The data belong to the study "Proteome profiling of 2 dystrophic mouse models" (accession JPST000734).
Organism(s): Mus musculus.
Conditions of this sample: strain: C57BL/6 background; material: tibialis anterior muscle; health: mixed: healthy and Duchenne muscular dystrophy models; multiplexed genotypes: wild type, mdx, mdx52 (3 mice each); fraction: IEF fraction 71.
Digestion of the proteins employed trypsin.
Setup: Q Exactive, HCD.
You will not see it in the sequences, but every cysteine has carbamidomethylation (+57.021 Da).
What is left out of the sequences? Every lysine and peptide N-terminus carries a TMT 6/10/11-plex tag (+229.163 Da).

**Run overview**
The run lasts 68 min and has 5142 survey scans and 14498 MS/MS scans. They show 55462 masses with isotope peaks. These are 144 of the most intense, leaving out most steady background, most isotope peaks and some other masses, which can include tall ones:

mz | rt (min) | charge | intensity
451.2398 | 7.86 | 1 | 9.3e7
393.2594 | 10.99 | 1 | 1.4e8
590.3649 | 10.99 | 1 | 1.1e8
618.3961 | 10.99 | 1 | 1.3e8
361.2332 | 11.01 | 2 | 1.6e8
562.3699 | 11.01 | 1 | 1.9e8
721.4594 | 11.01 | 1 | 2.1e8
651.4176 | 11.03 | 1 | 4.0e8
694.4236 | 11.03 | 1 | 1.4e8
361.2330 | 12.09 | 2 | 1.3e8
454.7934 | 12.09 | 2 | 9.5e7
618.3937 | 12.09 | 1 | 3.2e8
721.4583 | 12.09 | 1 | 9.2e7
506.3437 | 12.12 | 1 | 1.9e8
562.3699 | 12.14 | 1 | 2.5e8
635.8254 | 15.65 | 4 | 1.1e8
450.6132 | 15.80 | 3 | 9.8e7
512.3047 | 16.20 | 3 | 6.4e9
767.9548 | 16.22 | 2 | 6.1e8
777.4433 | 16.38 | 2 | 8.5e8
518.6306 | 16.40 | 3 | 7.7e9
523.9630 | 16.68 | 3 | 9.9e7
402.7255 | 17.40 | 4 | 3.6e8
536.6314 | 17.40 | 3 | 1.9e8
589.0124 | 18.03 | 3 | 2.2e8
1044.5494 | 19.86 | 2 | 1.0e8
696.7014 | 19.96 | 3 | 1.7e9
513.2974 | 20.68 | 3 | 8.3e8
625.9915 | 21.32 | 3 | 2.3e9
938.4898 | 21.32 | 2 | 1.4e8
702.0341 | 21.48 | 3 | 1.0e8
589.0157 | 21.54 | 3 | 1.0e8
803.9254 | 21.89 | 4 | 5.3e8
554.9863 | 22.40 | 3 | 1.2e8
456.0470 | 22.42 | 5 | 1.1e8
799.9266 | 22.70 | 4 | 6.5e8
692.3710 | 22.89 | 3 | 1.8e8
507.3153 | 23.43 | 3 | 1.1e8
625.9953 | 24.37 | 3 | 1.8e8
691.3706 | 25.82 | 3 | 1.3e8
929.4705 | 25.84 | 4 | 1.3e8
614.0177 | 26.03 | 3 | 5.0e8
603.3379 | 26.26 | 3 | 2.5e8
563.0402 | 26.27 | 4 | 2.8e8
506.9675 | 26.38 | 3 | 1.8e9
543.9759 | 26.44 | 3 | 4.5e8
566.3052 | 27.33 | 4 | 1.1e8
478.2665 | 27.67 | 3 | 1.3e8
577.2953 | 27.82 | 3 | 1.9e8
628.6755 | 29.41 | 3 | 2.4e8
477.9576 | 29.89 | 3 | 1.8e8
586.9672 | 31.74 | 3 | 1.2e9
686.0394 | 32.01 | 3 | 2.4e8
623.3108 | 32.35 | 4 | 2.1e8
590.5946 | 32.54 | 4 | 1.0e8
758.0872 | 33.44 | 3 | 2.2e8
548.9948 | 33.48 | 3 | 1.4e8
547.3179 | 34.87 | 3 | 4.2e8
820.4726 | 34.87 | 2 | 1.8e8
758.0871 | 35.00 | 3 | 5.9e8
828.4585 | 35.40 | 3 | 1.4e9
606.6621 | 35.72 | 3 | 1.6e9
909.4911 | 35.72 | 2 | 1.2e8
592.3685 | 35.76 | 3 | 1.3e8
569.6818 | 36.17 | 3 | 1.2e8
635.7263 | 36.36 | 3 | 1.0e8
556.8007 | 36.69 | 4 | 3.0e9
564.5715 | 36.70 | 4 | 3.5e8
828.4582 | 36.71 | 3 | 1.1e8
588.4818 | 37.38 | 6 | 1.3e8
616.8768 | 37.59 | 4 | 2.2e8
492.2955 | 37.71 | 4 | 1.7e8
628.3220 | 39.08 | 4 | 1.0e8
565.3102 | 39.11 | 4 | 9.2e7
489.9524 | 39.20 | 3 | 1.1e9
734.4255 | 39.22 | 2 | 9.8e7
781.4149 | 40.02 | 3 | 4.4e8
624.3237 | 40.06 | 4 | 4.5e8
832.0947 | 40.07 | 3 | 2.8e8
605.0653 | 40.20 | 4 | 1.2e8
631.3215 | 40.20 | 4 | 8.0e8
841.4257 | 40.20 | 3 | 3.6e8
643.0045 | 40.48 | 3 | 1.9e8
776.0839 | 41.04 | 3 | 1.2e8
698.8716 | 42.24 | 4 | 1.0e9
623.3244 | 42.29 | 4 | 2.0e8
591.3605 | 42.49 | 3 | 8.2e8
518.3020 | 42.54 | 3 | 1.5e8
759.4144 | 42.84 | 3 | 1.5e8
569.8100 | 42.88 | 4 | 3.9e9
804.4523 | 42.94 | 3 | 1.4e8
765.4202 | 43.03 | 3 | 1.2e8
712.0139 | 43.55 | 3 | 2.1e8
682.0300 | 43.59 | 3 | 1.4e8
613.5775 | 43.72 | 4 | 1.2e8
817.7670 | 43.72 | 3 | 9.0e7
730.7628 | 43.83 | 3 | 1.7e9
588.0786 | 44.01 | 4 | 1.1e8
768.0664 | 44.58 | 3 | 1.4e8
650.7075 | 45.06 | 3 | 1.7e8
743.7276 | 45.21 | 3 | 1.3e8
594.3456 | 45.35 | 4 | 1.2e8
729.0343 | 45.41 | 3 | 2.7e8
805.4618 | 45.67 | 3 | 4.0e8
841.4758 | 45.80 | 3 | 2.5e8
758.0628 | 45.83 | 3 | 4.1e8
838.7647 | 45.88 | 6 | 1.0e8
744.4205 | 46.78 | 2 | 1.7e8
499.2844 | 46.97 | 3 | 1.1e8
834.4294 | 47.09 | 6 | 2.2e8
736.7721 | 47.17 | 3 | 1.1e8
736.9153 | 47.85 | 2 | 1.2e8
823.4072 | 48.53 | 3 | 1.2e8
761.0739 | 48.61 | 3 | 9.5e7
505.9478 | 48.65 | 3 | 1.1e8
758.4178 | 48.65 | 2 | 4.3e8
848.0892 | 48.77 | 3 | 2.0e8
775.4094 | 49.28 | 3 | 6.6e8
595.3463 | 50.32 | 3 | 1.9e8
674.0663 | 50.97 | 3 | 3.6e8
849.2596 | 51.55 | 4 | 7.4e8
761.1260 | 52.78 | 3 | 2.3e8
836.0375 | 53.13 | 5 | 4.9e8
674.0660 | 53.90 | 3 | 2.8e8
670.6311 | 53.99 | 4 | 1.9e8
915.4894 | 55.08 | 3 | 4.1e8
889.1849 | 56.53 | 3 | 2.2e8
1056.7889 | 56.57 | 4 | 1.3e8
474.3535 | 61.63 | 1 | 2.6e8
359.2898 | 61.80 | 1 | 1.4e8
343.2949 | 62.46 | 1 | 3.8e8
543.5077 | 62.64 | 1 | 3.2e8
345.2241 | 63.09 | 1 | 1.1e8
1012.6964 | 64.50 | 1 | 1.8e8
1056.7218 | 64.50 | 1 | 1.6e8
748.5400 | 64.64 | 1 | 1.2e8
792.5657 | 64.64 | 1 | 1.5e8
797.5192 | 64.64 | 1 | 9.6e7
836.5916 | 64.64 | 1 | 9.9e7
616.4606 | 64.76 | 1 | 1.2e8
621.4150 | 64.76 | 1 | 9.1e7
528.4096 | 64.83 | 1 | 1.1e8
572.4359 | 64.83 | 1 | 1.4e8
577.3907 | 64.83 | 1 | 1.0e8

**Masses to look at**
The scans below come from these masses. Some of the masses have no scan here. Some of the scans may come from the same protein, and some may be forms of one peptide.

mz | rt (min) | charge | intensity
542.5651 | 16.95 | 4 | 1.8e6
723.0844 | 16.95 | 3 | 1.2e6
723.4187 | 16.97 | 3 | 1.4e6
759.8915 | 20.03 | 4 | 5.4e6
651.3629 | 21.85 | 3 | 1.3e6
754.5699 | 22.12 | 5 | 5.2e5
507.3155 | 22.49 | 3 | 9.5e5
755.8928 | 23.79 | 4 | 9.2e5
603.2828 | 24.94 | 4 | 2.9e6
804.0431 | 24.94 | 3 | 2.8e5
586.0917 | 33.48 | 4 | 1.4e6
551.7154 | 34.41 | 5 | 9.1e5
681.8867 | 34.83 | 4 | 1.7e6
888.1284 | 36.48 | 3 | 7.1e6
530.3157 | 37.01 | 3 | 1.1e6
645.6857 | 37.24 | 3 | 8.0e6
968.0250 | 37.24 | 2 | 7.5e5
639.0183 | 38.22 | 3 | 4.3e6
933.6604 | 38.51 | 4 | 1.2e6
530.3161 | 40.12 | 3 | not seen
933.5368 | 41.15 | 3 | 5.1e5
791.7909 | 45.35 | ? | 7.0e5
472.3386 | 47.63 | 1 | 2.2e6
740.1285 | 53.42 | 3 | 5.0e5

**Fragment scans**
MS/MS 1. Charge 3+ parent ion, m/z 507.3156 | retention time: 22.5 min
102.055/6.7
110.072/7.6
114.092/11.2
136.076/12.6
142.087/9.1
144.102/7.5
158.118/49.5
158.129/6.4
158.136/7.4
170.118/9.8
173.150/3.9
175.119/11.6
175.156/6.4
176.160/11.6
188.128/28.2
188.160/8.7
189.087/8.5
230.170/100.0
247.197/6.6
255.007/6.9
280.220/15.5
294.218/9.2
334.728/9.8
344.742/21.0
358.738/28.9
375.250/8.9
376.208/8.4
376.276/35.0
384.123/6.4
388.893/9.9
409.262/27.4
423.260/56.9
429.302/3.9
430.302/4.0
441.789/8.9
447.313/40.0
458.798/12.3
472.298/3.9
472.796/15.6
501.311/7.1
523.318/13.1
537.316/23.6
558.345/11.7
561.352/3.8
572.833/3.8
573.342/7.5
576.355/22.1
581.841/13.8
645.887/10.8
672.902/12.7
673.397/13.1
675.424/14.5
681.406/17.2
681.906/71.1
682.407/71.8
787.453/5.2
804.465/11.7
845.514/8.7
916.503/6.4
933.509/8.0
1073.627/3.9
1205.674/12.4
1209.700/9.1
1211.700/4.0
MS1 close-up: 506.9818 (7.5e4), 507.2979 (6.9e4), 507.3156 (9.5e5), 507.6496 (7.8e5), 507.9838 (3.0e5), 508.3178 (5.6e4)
Suggested sequence: KEEVEAK
Estimated confidence: 95%
Not ruled out: none
Source protein: Putative E3 ubiquitin-protein ligase UNKL (Unkl, Q5FWH2)
Annotated peaks:
- y1, 376.28
- y2, 447.31
- y3, 576.36
- y4, 675.42
- y5, 804.47
- y6, 933.51
- b1^2+, 294.22
- b2^2+, 358.74
- b3, 845.51
- b3^2+, 423.26
- b4^2+, 472.80
- b5, 1073.63
- b5^2+, 537.32
- b6^2+, 572.83
- y2-H2O, 429.30
- y3-H2O, 558.35
- precursor-H2O^3+, 501.31
- immonium E, 102.06
- tag ion, 230.17

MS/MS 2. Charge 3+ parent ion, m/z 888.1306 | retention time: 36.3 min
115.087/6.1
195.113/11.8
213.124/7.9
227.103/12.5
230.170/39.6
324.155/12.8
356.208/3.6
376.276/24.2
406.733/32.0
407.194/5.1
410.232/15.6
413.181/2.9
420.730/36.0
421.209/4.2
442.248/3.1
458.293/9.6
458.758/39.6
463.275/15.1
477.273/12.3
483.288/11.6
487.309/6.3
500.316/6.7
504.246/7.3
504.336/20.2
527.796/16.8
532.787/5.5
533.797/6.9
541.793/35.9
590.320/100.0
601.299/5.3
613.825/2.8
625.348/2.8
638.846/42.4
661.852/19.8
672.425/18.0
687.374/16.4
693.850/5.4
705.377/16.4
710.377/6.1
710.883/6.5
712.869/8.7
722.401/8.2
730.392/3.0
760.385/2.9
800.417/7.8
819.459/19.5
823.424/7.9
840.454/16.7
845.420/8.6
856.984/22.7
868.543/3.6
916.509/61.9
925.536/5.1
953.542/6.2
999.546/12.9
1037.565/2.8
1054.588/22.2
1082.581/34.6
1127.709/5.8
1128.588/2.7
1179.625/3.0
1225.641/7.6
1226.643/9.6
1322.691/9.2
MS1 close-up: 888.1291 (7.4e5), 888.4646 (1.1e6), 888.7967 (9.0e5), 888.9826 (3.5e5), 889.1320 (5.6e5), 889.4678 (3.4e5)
Suggested sequence: GGRPNEIEPPPPEM(ox)PPW(diox)QK
Estimated confidence: 90%
Not ruled out: none
Source protein: Protein FAM98A (Fam98a, Q3TJZ6) (or a close relative)
Annotated peaks:
- y1, 376.28
- y2, 504.34
- y3, 722.40
- y4, 819.46
- y4^2+, 410.23
- y5, 916.51
- y5^2+, 458.76
- y9^2+, 693.85
- b3, 500.32
- b5^2+, 356.21
- b6, 840.45
- b6^2+, 420.73
- b7, 953.54
- b7^2+, 477.27
- b8, 1082.58
- b8^2+, 541.79
- b9, 1179.63
- b9^2+, 590.32
- b10^2+, 638.85
- b11^2+, 687.37
- b13^2+, 800.42
- y2-NH3, 487.31
- y3-NH3, 705.38
- y6-CH4SO, 999.55
- y7-CH4SO, 1128.59
- y8-CH4SO, 1225.64
- y9-CH4SO, 1322.69
- y9-CH4SO^2+, 661.85
- b3-NH3, 483.29
- b6-NH3, 823.42
- b8-H2O^2+, 532.79
- a7, 925.54
- a8, 1054.59
- internal PP, 195.11
- internal EP, 227.10
- internal EPP, 324.16
- internal PPW(diox), 413.18
- internal EPPP, 421.21
- tag ion, 230.17
- y8-CH4SO M+1, 1226.64

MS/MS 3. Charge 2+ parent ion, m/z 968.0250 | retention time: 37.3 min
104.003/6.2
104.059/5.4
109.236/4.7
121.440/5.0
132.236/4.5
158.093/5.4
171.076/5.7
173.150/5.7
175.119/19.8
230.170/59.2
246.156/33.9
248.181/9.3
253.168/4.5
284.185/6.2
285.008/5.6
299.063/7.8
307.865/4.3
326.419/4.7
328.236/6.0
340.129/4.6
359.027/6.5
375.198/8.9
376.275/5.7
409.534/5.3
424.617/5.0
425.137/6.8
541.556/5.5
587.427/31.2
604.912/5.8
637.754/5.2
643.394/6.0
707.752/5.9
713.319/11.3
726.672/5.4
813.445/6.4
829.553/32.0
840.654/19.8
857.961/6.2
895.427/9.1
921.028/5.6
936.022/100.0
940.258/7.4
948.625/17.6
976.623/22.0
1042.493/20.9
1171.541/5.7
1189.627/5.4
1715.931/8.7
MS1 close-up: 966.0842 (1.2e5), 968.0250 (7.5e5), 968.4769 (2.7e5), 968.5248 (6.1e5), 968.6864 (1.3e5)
Suggested sequence: KIEFPM(ox)PNEEAR
Estimated confidence: 99%
Not ruled out: none
Source protein: 26S proteasome regulatory subunit 6A (Psmc3, O88685)
Annotated peaks:
- y1, 175.12
- y2, 246.16
- y3, 375.20
- b1, 587.43
- b3, 829.55
- b4, 976.62
- y1-NH3, 158.09
- y8-CH4SO, 895.43
- y9-CH4SO, 1042.49
- y10-CH4SO, 1171.54
- a4, 948.63
- precursor-CH4SO^2+, 936.02
- tag ion, 230.17

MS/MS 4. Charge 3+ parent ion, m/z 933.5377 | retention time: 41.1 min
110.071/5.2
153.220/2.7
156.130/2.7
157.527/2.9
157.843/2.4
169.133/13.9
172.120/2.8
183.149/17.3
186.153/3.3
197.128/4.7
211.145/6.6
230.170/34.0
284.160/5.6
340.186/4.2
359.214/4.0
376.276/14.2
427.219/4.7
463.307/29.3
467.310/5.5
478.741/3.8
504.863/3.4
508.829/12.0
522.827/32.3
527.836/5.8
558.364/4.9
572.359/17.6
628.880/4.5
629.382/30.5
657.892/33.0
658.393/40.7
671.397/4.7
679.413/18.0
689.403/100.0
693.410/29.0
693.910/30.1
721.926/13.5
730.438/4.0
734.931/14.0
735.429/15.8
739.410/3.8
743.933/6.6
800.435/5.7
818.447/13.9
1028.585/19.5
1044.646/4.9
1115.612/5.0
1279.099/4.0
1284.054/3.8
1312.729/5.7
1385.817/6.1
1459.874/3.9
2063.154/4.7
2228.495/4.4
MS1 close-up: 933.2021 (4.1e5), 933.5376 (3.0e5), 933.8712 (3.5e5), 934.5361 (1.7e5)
Suggested sequence: EKLSQVNGATPVSPIEPESK with an M+1 precursor
Estimated confidence: 99%
Not ruled out: none
Source protein: Myb-binding protein 1A (Mybbp1a, Q7TPV4)
Annotated peaks:
- y1, 376.28
- y2, 463.31
- y4, 689.40
- y5, 818.45
- y7, 1028.59
- y8, 1115.61
- b1, 359.21
- b5, 1044.65
- b5^2+, 522.83
- b6^2+, 572.36
- b7^2+, 629.38
- b8^2+, 657.89
- b9, 1385.82
- b9^2+, 693.41
- b10^2+, 743.93
- y4-H2O, 671.40
- y5-H2O, 800.44
- b10-H2O^2+, 734.93
- b10-NH3^2+, 735.43
- internal PV-CO, 169.13
- internal PI-CO, 183.15
- internal PV, 197.13
- internal PI, 211.15
- internal PVS, 284.16
- internal PIE, 340.19
- internal SPIE, 427.22
- tag ion, 230.17
- b8^2+ M+1, 658.39
- b9^2+ M+1, 693.91

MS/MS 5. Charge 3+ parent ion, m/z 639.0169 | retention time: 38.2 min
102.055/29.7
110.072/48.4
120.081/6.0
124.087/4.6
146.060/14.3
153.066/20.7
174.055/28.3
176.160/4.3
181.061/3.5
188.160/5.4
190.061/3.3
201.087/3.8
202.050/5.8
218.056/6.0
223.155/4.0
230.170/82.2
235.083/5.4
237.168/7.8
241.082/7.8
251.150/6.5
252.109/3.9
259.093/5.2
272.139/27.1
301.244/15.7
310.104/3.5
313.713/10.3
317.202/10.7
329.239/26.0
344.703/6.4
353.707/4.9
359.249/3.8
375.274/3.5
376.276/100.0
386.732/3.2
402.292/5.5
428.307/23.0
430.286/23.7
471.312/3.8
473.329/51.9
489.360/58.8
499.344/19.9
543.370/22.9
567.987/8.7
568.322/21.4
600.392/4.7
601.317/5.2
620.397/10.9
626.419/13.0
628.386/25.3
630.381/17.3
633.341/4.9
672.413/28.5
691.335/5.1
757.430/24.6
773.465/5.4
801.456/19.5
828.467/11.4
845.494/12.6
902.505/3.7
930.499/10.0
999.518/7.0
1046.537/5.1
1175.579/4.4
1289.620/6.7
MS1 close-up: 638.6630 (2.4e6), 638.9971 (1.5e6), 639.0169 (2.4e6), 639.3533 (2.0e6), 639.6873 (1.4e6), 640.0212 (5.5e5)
Suggested sequence: VVAEEAW(diox)ENHLK
Estimated confidence: 90%
Not ruled out: none
Source protein: Ubiquitin carboxyl-terminal hydrolase 15 (Usp15, Q8R5H1)
Annotated peaks:
- y1, 376.28
- y2, 489.36
- y3, 626.42
- y3^2+, 313.71
- b1, 329.24
- b2, 428.31
- b3, 499.34
- b4, 628.39
- b5, 757.43
- b6, 828.47
- b7, 1046.54
- b8, 1175.58
- b9, 1289.62
- y1-NH3, 359.25
- a1, 301.24
- a4, 600.39
- precursor-NH3^3+, 633.34
- internal AE, 201.09
- internal HL-CO, 223.16
- internal EE-H2O, 241.08
- internal HL, 251.15
- internal NH, 252.11
- internal EE, 259.09
- immonium E, 102.06
- immonium H, 110.07
- tag ion, 230.17

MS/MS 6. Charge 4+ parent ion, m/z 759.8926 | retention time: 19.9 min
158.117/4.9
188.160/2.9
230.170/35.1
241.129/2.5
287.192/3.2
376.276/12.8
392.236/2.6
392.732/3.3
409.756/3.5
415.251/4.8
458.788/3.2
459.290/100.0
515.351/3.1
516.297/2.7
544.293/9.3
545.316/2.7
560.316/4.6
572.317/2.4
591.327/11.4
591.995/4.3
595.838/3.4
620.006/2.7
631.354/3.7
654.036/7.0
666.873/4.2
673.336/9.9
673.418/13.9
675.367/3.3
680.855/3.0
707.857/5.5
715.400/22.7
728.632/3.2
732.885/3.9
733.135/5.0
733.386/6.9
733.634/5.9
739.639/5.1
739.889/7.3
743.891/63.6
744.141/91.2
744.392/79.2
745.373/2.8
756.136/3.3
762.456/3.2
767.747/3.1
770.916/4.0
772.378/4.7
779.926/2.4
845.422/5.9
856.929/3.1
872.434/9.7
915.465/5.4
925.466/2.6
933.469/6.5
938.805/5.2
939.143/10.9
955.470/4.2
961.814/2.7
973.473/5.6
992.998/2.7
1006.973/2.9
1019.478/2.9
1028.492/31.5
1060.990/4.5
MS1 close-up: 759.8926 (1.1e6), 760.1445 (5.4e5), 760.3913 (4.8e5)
Suggested sequence: GQEEATQTTM(ox)REPAATGDVQGTRK
Estimated confidence: 99%
Not ruled out: none
Source protein: Xin actin-binding repeat-containing protein 1 (Xirp1, O70373)
Annotated peaks:
- y1, 376.28
- y5^2+, 409.76
- y6^2+, 459.29
- y8^2+, 545.32
- y9^2+, 595.84
- y10^2+, 631.35
- y11^2+, 666.87
- y12^2+, 715.40
- y13^2+, 779.93
- y14^3+, 572.32
- b1, 287.19
- b2, 415.25
- b3, 544.29
- b4, 673.34
- b6, 845.42
- b7, 973.47
- y2-NH3, 515.35
- y4-NH3, 673.42
- y13-H2O^2+, 770.92
- b7-H2O, 955.47
- a3, 516.30
- precursor-CH4SO^4+, 743.89
- tag ion, 230.17
- precursor-CH4SO^4+ M+1, 744.14
- precursor-CH4SO^4+ M+2, 744.39

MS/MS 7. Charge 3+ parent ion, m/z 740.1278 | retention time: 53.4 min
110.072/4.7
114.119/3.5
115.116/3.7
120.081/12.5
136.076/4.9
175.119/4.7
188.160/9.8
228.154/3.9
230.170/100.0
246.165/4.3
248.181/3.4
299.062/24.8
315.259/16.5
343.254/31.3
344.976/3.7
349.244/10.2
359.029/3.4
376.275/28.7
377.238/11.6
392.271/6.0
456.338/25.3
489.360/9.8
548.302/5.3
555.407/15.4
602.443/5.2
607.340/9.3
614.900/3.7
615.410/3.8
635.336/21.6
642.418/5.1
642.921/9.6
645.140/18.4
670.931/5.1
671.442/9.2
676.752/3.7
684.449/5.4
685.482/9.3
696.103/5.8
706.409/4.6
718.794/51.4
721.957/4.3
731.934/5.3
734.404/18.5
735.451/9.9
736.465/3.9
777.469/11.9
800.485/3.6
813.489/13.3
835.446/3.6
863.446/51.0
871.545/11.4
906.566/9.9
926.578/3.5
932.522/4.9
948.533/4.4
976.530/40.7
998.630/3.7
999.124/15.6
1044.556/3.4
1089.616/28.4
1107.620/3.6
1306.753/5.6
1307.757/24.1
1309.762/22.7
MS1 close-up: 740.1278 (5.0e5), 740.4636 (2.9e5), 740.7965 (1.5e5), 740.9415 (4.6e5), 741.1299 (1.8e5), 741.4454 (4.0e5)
Suggested sequence: LLVEEIKGEM(ox)LLK
Estimated confidence: 99%
Not ruled out: none
Source protein: N-alpha-acetyltransferase 16, NatA auxiliary subunit (Naa16, Q9DBB4)
Annotated peaks:
- y1, 376.28
- y2, 489.36
- y3, 602.44
- b1, 343.25
- b2, 456.34
- b3, 555.41
- b4, 684.45
- b5, 813.49
- b6, 926.58
- b7^2+, 642.42
- b8^2+, 670.93
- b9^2+, 735.45
- y4-CH4SO, 685.48
- y6-CH4SO, 871.55
- a1, 315.26
- precursor-CH4SO^3+, 718.79
- tag ion, 230.17

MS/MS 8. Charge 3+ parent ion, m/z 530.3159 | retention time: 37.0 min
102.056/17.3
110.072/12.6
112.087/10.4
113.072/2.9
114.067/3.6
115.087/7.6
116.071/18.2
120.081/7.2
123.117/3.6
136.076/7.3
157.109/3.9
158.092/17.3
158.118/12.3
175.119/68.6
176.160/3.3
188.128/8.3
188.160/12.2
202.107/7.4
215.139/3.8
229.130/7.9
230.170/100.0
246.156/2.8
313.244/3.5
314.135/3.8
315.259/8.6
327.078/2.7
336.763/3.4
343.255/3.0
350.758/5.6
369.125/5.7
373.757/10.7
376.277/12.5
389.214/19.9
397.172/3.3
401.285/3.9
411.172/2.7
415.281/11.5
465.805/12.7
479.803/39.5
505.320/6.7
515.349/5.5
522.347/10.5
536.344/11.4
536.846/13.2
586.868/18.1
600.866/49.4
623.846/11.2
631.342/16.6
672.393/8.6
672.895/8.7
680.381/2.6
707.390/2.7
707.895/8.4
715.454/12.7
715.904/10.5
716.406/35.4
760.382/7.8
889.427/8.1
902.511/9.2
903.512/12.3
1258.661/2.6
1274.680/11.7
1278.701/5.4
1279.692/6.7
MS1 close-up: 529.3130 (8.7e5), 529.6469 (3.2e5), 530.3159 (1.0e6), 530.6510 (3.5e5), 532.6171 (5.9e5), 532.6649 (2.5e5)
Suggested sequence: LKEELEE(me)AR
Estimated confidence: 90%
Not ruled out: none
Source protein: Eukaryotic translation initiation factor 4 gamma 1 (Eif4g1, Q6NZJ6)
Annotated peaks:
- y1, 175.12
- y2, 246.16
- y3, 389.21
- y5, 631.34
- y6, 760.38
- y7, 889.43
- y8^2+, 623.85
- b1, 343.26
- b2^2+, 350.76
- b3^2+, 415.28
- b4^2+, 479.80
- b5^2+, 536.34
- b6^2+, 600.87
- b7^2+, 672.39
- y1-H2O, 157.11
- y1-NH3, 158.09
- y2-NH3, 229.13
- a1, 315.26
- immonium E, 102.06
- immonium R-NH3, 112.09
- tag ion, 230.17
- b5^2+ M+1, 536.85
- b7^2+ M+1, 672.90

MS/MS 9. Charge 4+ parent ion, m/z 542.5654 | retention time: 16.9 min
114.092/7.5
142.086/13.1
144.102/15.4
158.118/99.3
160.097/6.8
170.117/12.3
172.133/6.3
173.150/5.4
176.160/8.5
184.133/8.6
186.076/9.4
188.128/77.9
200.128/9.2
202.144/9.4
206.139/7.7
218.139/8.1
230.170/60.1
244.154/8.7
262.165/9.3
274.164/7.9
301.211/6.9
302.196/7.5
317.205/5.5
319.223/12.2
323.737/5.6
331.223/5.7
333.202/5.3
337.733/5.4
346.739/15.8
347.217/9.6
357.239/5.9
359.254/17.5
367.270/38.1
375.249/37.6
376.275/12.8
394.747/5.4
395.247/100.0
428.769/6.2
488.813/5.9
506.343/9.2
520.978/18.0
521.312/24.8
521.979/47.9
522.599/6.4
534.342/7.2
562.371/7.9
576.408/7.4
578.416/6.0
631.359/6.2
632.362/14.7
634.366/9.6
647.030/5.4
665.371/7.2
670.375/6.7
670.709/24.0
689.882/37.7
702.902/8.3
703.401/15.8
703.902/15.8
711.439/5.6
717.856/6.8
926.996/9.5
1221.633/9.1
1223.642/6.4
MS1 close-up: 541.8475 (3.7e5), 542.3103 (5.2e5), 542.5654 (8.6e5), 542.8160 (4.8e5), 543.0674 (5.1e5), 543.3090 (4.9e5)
Suggested sequence: SKN(deam)GSEEQDKK
Estimated confidence: 99%
Not ruled out: none
Source protein: Kinectin (Ktn1, Q61595)
Annotated peaks:
- y1, 376.28
- y2^2+, 367.27
- y4^2+, 488.81
- y8^2+, 689.88
- b1, 317.21
- b2^2+, 337.73
- b3^2+, 395.25
- b9^2+, 717.86
- tag ion, 230.17

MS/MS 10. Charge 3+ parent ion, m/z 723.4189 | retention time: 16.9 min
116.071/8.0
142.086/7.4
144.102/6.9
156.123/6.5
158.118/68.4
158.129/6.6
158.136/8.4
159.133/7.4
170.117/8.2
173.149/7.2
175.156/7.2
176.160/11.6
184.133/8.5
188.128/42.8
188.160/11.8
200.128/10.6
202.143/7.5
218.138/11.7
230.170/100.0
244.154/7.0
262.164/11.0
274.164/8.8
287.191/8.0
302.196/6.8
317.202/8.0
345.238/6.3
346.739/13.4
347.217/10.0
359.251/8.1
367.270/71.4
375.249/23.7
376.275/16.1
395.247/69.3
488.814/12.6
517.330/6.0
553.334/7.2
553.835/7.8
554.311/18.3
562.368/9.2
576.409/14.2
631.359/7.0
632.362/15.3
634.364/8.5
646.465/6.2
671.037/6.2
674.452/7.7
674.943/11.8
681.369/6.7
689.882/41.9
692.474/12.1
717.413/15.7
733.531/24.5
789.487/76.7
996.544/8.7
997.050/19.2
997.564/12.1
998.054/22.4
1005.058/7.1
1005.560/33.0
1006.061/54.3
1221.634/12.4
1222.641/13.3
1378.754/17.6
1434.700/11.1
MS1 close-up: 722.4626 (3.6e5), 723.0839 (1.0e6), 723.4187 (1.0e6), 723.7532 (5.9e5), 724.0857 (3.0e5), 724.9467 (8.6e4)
Suggested sequence: SKN(deam)GSEEQDKK with an M+1 precursor
Estimated confidence: 90%
Not ruled out: none
Source protein: Kinectin (Ktn1, Q61595)
Annotated peaks:
- y1, 376.28
- y2, 733.53
- y2^2+, 367.27
- y4^2+, 488.81
- y5^2+, 553.33
- y8, 1378.75
- y8^2+, 689.88
- b1, 317.20
- b3, 789.49
- b3^2+, 395.25
- b9, 1434.70
- y1-NH3, 359.25
- y8-NH3^2+, 681.37
- a2, 646.47
- precursor-NH3^3+, 717.41
- tag ion, 230.17
- y5^2+ M+1, 553.84

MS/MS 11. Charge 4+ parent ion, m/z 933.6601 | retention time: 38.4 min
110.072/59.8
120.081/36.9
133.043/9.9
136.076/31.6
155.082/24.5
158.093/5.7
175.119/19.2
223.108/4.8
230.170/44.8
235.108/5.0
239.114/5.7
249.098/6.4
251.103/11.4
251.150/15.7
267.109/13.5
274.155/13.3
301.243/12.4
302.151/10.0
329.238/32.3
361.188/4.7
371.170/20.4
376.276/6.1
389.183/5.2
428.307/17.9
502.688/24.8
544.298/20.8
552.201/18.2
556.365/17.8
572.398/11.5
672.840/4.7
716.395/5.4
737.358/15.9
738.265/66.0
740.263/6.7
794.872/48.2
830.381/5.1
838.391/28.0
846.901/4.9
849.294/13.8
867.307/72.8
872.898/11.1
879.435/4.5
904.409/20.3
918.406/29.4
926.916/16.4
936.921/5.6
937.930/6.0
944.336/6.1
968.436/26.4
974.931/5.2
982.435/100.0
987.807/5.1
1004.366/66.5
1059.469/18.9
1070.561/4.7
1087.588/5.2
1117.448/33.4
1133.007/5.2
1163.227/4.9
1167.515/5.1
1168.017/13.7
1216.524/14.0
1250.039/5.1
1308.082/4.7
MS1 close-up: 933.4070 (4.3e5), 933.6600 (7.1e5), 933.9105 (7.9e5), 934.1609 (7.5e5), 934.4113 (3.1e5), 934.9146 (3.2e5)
Suggested sequence: VVQCSQRPCEDSCQPGFSYVLHEGECCGR with an M+1 precursor
Estimated confidence: 99%
Not ruled out: none
Source protein: von Willebrand factor (Vwf, Q8CIZ8)
Annotated peaks:
- y1, 175.12
- y4, 552.20
- y6, 738.27
- y7, 867.31
- y8, 1004.37
- y8^2+, 502.69
- y9, 1117.45
- y10, 1216.52
- b1, 329.24
- b2, 428.31
- b3, 556.37
- b4, 716.40
- b7, 1087.59
- b7^2+, 544.30
- b9^2+, 672.84
- b10^2+, 737.36
- b11^2+, 794.87
- b12^2+, 838.39
- b13^2+, 918.41
- b14^2+, 982.44
- b16^2+, 1059.47
- b17^2+, 1133.01
- y1-NH3, 158.09
- y7-H2O, 849.29
- b7-NH3, 1070.56
- b18-H2O^2+, 1167.52
- b18-NH3^2+, 1168.02
- a1, 301.24
- internal PG, 155.08
- internal SY-CO, 223.11
- internal FS, 235.11
- internal HE-CO, 239.11
- internal HE-H2O, 249.10
- internal SY, 251.10
- internal LH, 251.15
- internal HE, 267.11
- internal PGF, 302.15
- internal PGFS, 389.18
- immonium H, 110.07
- immonium F, 120.08
- immonium C(cam), 133.04
- immonium Y, 136.08
- tag ion, 230.17

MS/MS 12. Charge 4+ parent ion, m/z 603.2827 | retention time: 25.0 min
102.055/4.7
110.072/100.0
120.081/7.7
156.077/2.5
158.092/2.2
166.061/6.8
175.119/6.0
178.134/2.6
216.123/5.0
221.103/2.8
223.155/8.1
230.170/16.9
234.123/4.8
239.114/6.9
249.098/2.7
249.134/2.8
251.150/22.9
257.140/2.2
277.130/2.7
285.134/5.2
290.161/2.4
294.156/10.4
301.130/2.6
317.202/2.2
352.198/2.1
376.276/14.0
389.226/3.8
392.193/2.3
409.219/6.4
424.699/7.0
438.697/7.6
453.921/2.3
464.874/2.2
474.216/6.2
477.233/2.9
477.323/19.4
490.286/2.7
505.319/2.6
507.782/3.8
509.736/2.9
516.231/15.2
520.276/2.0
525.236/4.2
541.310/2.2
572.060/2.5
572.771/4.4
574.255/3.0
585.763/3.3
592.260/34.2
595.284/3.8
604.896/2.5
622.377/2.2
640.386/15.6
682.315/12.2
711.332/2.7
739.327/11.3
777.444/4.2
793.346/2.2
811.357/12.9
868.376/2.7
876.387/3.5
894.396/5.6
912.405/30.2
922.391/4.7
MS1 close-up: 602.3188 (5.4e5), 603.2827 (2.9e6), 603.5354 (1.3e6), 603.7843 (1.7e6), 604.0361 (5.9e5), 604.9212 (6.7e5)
Suggested sequence: SCDFHAAENNEEHYTK
Estimated confidence: 99%
Not ruled out: none
Source protein: Protein 4.2 (Epb42, P49222)
Annotated peaks:
- y1, 376.28
- y2, 477.32
- y3, 640.39
- y4, 777.44
- y4^2+, 389.23
- b1, 317.20
- b2, 477.23
- b3, 592.26
- b4, 739.33
- b5, 876.39
- b5^2+, 438.70
- b6^2+, 474.22
- b7^2+, 509.74
- b8^2+, 574.26
- y3-H2O, 622.38
- a4, 711.33
- internal FH-CO, 257.14
- internal FH, 285.13
- internal HY, 301.13
- immonium E, 102.06
- immonium H, 110.07
- immonium F, 120.08
- tag ion, 230.17

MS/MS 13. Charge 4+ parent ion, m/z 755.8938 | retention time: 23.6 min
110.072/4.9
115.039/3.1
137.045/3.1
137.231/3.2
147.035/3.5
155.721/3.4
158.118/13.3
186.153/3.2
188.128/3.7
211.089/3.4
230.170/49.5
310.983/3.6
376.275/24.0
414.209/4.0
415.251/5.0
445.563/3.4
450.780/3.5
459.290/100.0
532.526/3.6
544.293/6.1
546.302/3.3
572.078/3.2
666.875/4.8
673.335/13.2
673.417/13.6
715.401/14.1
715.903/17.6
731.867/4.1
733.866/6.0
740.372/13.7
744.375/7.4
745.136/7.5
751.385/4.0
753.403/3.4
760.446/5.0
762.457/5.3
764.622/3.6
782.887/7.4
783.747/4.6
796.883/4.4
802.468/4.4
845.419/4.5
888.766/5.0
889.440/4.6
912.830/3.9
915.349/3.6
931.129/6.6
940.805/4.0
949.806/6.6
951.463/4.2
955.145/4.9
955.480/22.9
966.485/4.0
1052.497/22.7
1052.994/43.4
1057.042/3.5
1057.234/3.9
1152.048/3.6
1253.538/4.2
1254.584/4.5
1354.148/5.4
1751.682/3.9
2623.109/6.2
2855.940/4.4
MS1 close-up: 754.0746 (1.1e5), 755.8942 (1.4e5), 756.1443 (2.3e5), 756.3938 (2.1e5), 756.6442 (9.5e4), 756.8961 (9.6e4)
Compared with scan 6, this peptide measures about 16.00 Da lighter. Recurring here: scan 6's b2, b3, b4, b6, y1, y6^2+, y11^2+ and y12^2+.
Suggested sequence: GQEEATQTTMREPAATGDVQGTRK
Estimated confidence: 90%
Not ruled out: none
Source protein: Xin actin-binding repeat-containing protein 1 (Xirp1, O70373)
Annotated peaks:
- y1, 376.28
- y6^2+, 459.29
- y11^2+, 666.88
- y12^2+, 715.40
- b2, 415.25
- b3, 544.29
- b4, 673.34
- b5, 744.38
- b6, 845.42
- b11^2+, 731.87
- b18^2+, 1052.50
- y4-NH3, 673.42
- y6-NH3^2+, 450.78
- precursor-H2O^4+, 751.39
- tag ion, 230.17
- y12^2+ M+1, 715.90
- b18^2+ M+1, 1052.99

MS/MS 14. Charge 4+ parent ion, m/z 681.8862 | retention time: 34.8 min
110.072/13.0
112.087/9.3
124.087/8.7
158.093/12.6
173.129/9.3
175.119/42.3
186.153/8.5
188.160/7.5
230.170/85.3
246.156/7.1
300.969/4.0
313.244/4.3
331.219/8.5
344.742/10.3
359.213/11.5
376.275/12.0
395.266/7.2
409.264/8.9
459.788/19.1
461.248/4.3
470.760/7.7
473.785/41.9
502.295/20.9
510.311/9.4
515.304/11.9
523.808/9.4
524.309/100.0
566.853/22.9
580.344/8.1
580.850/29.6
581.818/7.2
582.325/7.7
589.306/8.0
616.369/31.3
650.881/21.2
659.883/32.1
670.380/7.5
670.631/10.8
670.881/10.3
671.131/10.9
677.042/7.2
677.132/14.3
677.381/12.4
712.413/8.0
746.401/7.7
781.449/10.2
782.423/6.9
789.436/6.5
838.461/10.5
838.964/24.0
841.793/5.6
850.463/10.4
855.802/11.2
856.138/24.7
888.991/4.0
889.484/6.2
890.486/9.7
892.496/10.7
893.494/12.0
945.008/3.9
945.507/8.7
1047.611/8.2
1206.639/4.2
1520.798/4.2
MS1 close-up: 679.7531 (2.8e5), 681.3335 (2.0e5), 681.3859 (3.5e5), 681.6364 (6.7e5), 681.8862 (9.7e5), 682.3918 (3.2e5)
Suggested sequence: EKTETLASLEDTKQTNAR with an M+2 precursor
Estimated confidence: 99%
Not ruled out: none
Source protein: CAP-Gly domain-containing linker protein 1 (Clip1, Q922J3)
Annotated peaks:
- y1, 175.12
- y2, 246.16
- y4, 461.25
- y5, 589.31
- y8^2+, 581.82
- y11^2+, 746.40
- b1, 359.21
- b3^2+, 409.26
- b4^2+, 473.79
- b5, 1047.61
- b5^2+, 524.31
- b6^2+, 580.85
- b7^2+, 616.37
- b8^2+, 659.88
- b11^2+, 838.46
- b12^2+, 888.99
- y1-NH3, 158.09
- b5-H2O^2+, 515.30
- b8-H2O^2+, 650.88
- a1, 331.22
- precursor-NH3^4+, 677.13
- immonium R-NH3, 112.09
- tag ion, 230.17
- y8^2+ M+1, 582.33
- precursor-NH3^4+ M+1, 677.38
- b11^2+ M+1, 838.96

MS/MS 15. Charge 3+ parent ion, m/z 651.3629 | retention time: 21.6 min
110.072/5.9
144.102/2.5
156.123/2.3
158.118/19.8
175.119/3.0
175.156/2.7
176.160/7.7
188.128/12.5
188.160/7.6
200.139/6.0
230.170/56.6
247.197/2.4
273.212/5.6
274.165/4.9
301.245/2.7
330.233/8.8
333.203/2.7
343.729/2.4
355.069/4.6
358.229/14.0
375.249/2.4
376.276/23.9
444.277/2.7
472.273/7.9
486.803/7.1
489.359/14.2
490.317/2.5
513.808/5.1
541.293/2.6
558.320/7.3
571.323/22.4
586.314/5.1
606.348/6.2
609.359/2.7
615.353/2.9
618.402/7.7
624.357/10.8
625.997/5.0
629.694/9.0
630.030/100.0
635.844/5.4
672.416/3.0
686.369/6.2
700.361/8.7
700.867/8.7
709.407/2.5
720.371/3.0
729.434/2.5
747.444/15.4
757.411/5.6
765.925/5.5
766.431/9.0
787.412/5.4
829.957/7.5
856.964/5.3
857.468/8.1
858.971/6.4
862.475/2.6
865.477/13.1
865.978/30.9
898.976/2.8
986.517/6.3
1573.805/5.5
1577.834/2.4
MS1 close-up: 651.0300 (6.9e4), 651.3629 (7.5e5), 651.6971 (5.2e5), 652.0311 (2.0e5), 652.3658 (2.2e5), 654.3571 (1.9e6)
Suggested sequence: QNNM(ox)KDEEIK
Estimated confidence: 99%
Not ruled out: none
Source protein: Isoform 3 of Kinesin-like protein KIF1B (Kif1b, Q60575-3)
Annotated peaks:
- y1, 376.28
- y2, 489.36
- y3, 618.40
- y4, 747.44
- y5, 862.48
- b1, 358.23
- b2, 472.27
- b3, 586.31
- y4-H2O, 729.43
- y9-NH3, 1577.83
- a1, 330.23
- a2, 444.28
- a3, 558.32
- precursor-CH4SO^3+, 630.03
- tag ion, 230.17

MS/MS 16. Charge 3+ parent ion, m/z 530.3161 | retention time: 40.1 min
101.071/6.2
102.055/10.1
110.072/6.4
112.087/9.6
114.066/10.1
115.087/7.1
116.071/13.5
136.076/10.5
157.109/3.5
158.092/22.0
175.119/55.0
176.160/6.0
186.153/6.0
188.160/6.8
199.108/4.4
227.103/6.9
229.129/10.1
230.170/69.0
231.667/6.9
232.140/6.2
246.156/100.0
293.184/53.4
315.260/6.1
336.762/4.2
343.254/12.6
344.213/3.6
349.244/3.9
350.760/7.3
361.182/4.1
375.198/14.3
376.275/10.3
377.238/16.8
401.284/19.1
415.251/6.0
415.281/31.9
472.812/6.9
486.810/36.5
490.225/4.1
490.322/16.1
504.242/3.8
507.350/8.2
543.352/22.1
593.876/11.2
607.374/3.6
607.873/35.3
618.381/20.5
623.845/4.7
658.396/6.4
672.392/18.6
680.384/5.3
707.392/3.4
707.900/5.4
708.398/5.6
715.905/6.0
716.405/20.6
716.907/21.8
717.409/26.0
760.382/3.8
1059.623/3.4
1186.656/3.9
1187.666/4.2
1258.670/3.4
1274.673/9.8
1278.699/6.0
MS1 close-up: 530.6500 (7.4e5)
Same precursor as scan 8, but 3 min later. A modification may sit on another residue here, which would move the fragments between the two sites. The peaks in common include scan 8's b1, b2^2+, b3^2+, b7^2+, y1, y2, y6 and y8^2+.
Suggested sequence: LKEE(me)LEEAR
Estimated confidence: 90%
Not ruled out: none
Source protein: Eukaryotic translation initiation factor 4 gamma 1 (Eif4g1, Q6NZJ6)
Annotated peaks:
- y1, 175.12
- y2, 246.16
- y3, 375.20
- y4, 504.24
- y6, 760.38
- y8^2+, 623.85
- b1, 343.25
- b2^2+, 350.76
- b3^2+, 415.28
- b4^2+, 486.81
- b5^2+, 543.35
- b6^2+, 607.87
- b7^2+, 672.39
- y1-H2O, 157.11
- y1-NH3, 158.09
- y2-NH3, 229.13
- a1, 315.26
- immonium E, 102.06
- immonium R-NH3, 112.09
- tag ion, 230.17

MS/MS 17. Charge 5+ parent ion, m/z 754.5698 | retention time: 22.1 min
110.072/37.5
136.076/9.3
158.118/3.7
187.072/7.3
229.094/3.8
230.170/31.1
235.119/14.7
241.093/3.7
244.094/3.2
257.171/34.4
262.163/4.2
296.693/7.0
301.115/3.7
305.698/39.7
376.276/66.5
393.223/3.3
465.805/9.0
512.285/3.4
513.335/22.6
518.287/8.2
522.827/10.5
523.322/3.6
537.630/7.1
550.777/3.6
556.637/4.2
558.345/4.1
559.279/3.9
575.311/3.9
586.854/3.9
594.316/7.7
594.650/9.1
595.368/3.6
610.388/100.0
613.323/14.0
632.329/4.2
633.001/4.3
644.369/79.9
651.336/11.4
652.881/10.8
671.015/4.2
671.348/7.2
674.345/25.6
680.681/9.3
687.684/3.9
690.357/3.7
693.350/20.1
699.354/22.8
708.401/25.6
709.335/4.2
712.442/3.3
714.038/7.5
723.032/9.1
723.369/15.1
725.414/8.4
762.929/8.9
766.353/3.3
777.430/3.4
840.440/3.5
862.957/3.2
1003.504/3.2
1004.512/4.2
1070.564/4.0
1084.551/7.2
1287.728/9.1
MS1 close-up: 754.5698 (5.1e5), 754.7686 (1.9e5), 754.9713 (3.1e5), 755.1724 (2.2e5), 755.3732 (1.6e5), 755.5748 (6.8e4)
Suggested sequence: LKTENAGDQHGGGGGGGSGAAGGGGGENYDDPHK
Estimated confidence: 99%
Not ruled out: none
Source protein: Heterogeneous nuclear ribonucleoprotein L (Hnrnpl, Q8R081)
Annotated peaks:
- y1, 376.28
- y2, 513.34
- y2^2+, 257.17
- y3, 610.39
- y3^2+, 305.70
- y4, 725.41
- y5, 840.44
- y6, 1003.50
- y7^2+, 559.28
- y11^2+, 709.34
- y13^2+, 766.35
- b4^2+, 465.81
- b5^2+, 522.83
- b6^2+, 558.35
- b7^2+, 586.85
- b8, 1287.73
- b8^2+, 644.37
- b9^2+, 708.40
- b10^3+, 518.29
- b13^3+, 575.31
- b14^3+, 594.32
- b15^3+, 613.32
- b16^3+, 632.33
- b17^3+, 651.34
- b19^3+, 699.35
- b20^3+, 723.03
- internal GE, 187.07
- internal GGGG, 229.09
- internal PH, 235.12
- internal EN, 244.09
- internal GDQ, 301.12
- immonium H, 110.07
- immonium Y, 136.08
- tag ion, 230.17
- b14^3+ M+1, 594.65
- b20^3+ M+1, 723.37

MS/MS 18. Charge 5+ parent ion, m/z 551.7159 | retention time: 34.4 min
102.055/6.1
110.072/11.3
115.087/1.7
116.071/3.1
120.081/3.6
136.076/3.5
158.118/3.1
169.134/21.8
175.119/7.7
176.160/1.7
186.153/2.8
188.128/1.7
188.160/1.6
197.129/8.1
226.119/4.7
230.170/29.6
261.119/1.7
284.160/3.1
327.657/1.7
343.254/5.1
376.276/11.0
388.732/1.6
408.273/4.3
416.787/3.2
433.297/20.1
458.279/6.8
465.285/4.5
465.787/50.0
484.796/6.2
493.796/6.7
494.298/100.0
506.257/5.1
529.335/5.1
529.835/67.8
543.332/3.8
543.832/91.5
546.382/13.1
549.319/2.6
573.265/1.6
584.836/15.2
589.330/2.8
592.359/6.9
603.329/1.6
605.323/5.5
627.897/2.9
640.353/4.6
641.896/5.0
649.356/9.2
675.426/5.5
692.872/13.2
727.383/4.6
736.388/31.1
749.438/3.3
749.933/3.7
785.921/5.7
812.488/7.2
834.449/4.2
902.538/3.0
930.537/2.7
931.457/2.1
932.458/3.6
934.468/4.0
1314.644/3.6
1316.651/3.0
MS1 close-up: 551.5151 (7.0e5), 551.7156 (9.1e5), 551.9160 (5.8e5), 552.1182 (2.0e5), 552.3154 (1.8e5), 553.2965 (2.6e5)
Suggested sequence: LDKDGVPVSSEAERHELGK with an M+1 precursor
Estimated confidence: 99%
Not ruled out: none
Source protein: Endoplasmic reticulum-Golgi intermediate compartment protein 3 (Ergic3, Q9CQE7)
Annotated peaks:
- y1, 376.28
- y2, 433.30
- y3, 546.38
- y4, 675.43
- y5, 812.49
- y6^2+, 484.80
- y7^2+, 549.32
- y8^2+, 584.84
- y9^2+, 649.36
- y10^2+, 692.87
- y11^2+, 736.39
- y12^2+, 785.92
- y13^2+, 834.45
- b1, 343.25
- b2, 458.28
- b3^2+, 408.27
- b4^2+, 465.79
- b5^2+, 494.30
- b6^2+, 543.83
- b7^2+, 592.36
- b8^2+, 641.90
- y9-H2O^2+, 640.35
- y11-H2O^2+, 727.38
- internal VP-CO, 169.13
- internal VP, 197.13
- internal PVS, 284.16
- immonium E, 102.06
- immonium H, 110.07
- tag ion, 230.17

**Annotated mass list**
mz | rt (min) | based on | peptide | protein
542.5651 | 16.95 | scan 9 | SKN(deam)GSEEQDKK | Ktn1
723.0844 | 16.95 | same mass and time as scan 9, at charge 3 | SKN(deam)GSEEQDKK | Ktn1
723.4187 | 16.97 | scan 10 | SKN(deam)GSEEQDKK with an M+1 precursor | Ktn1
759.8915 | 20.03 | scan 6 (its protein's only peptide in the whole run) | GQEEATQTTM(ox)REPAATGDVQGTRK | Xirp1 (rests on one peptide)
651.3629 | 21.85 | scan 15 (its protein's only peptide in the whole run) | QNNM(ox)KDEEIK | Kif1b (rests on one peptide)
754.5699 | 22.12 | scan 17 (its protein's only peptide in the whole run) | LKTENAGDQHGGGGGGGSGAAGGGGGENYDDPHK | Hnrnpl (rests on one peptide)
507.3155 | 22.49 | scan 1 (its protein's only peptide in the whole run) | KEEVEAK | Unkl (rests on one peptide)
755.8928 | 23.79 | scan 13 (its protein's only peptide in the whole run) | GQEEATQTTMREPAATGDVQGTRK | Xirp1 (rests on one peptide)
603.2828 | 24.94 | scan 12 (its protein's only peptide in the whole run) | SCDFHAAENNEEHYTK | Epb42 (rests on one peptide)
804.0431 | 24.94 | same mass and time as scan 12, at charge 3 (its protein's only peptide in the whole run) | SCDFHAAENNEEHYTK | Epb42 (rests on one peptide)
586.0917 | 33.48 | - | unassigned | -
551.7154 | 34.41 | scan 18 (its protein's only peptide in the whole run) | LDKDGVPVSSEAERHELGK with an M+1 precursor | Ergic3 (rests on one peptide)
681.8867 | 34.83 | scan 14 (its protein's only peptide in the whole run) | EKTETLASLEDTKQTNAR with an M+2 precursor | Clip1 (rests on one peptide)
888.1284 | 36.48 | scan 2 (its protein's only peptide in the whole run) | GGRPNEIEPPPPEM(ox)PPW(diox)QK | Fam98a (or a close relative) (rests on one peptide)
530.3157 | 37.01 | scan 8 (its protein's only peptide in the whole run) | LKEELEE(me)AR | Eif4g1 (rests on one peptide)
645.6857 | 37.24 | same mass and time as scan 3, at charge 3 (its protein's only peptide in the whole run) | KIEFPM(ox)PNEEAR | Psmc3 (rests on one peptide)
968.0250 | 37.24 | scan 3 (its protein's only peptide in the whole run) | KIEFPM(ox)PNEEAR | Psmc3 (rests on one peptide)
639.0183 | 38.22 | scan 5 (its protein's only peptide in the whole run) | VVAEEAW(diox)ENHLK | Usp15 (rests on one peptide)
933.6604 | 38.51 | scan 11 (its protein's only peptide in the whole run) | VVQCSQRPCEDSCQPGFSYVLHEGECCGR with an M+1 precursor | Vwf (rests on one peptide)
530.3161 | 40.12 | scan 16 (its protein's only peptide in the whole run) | LKEE(me)LEEAR | Eif4g1 (rests on one peptide)
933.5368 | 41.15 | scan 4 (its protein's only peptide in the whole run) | EKLSQVNGATPVSPIEPESK with an M+1 precursor | Mybbp1a (rests on one peptide)
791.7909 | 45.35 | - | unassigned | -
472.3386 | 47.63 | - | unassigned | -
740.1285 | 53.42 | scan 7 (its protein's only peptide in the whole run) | LLVEEIKGEM(ox)LLK | Naa16 (rests on one peptide)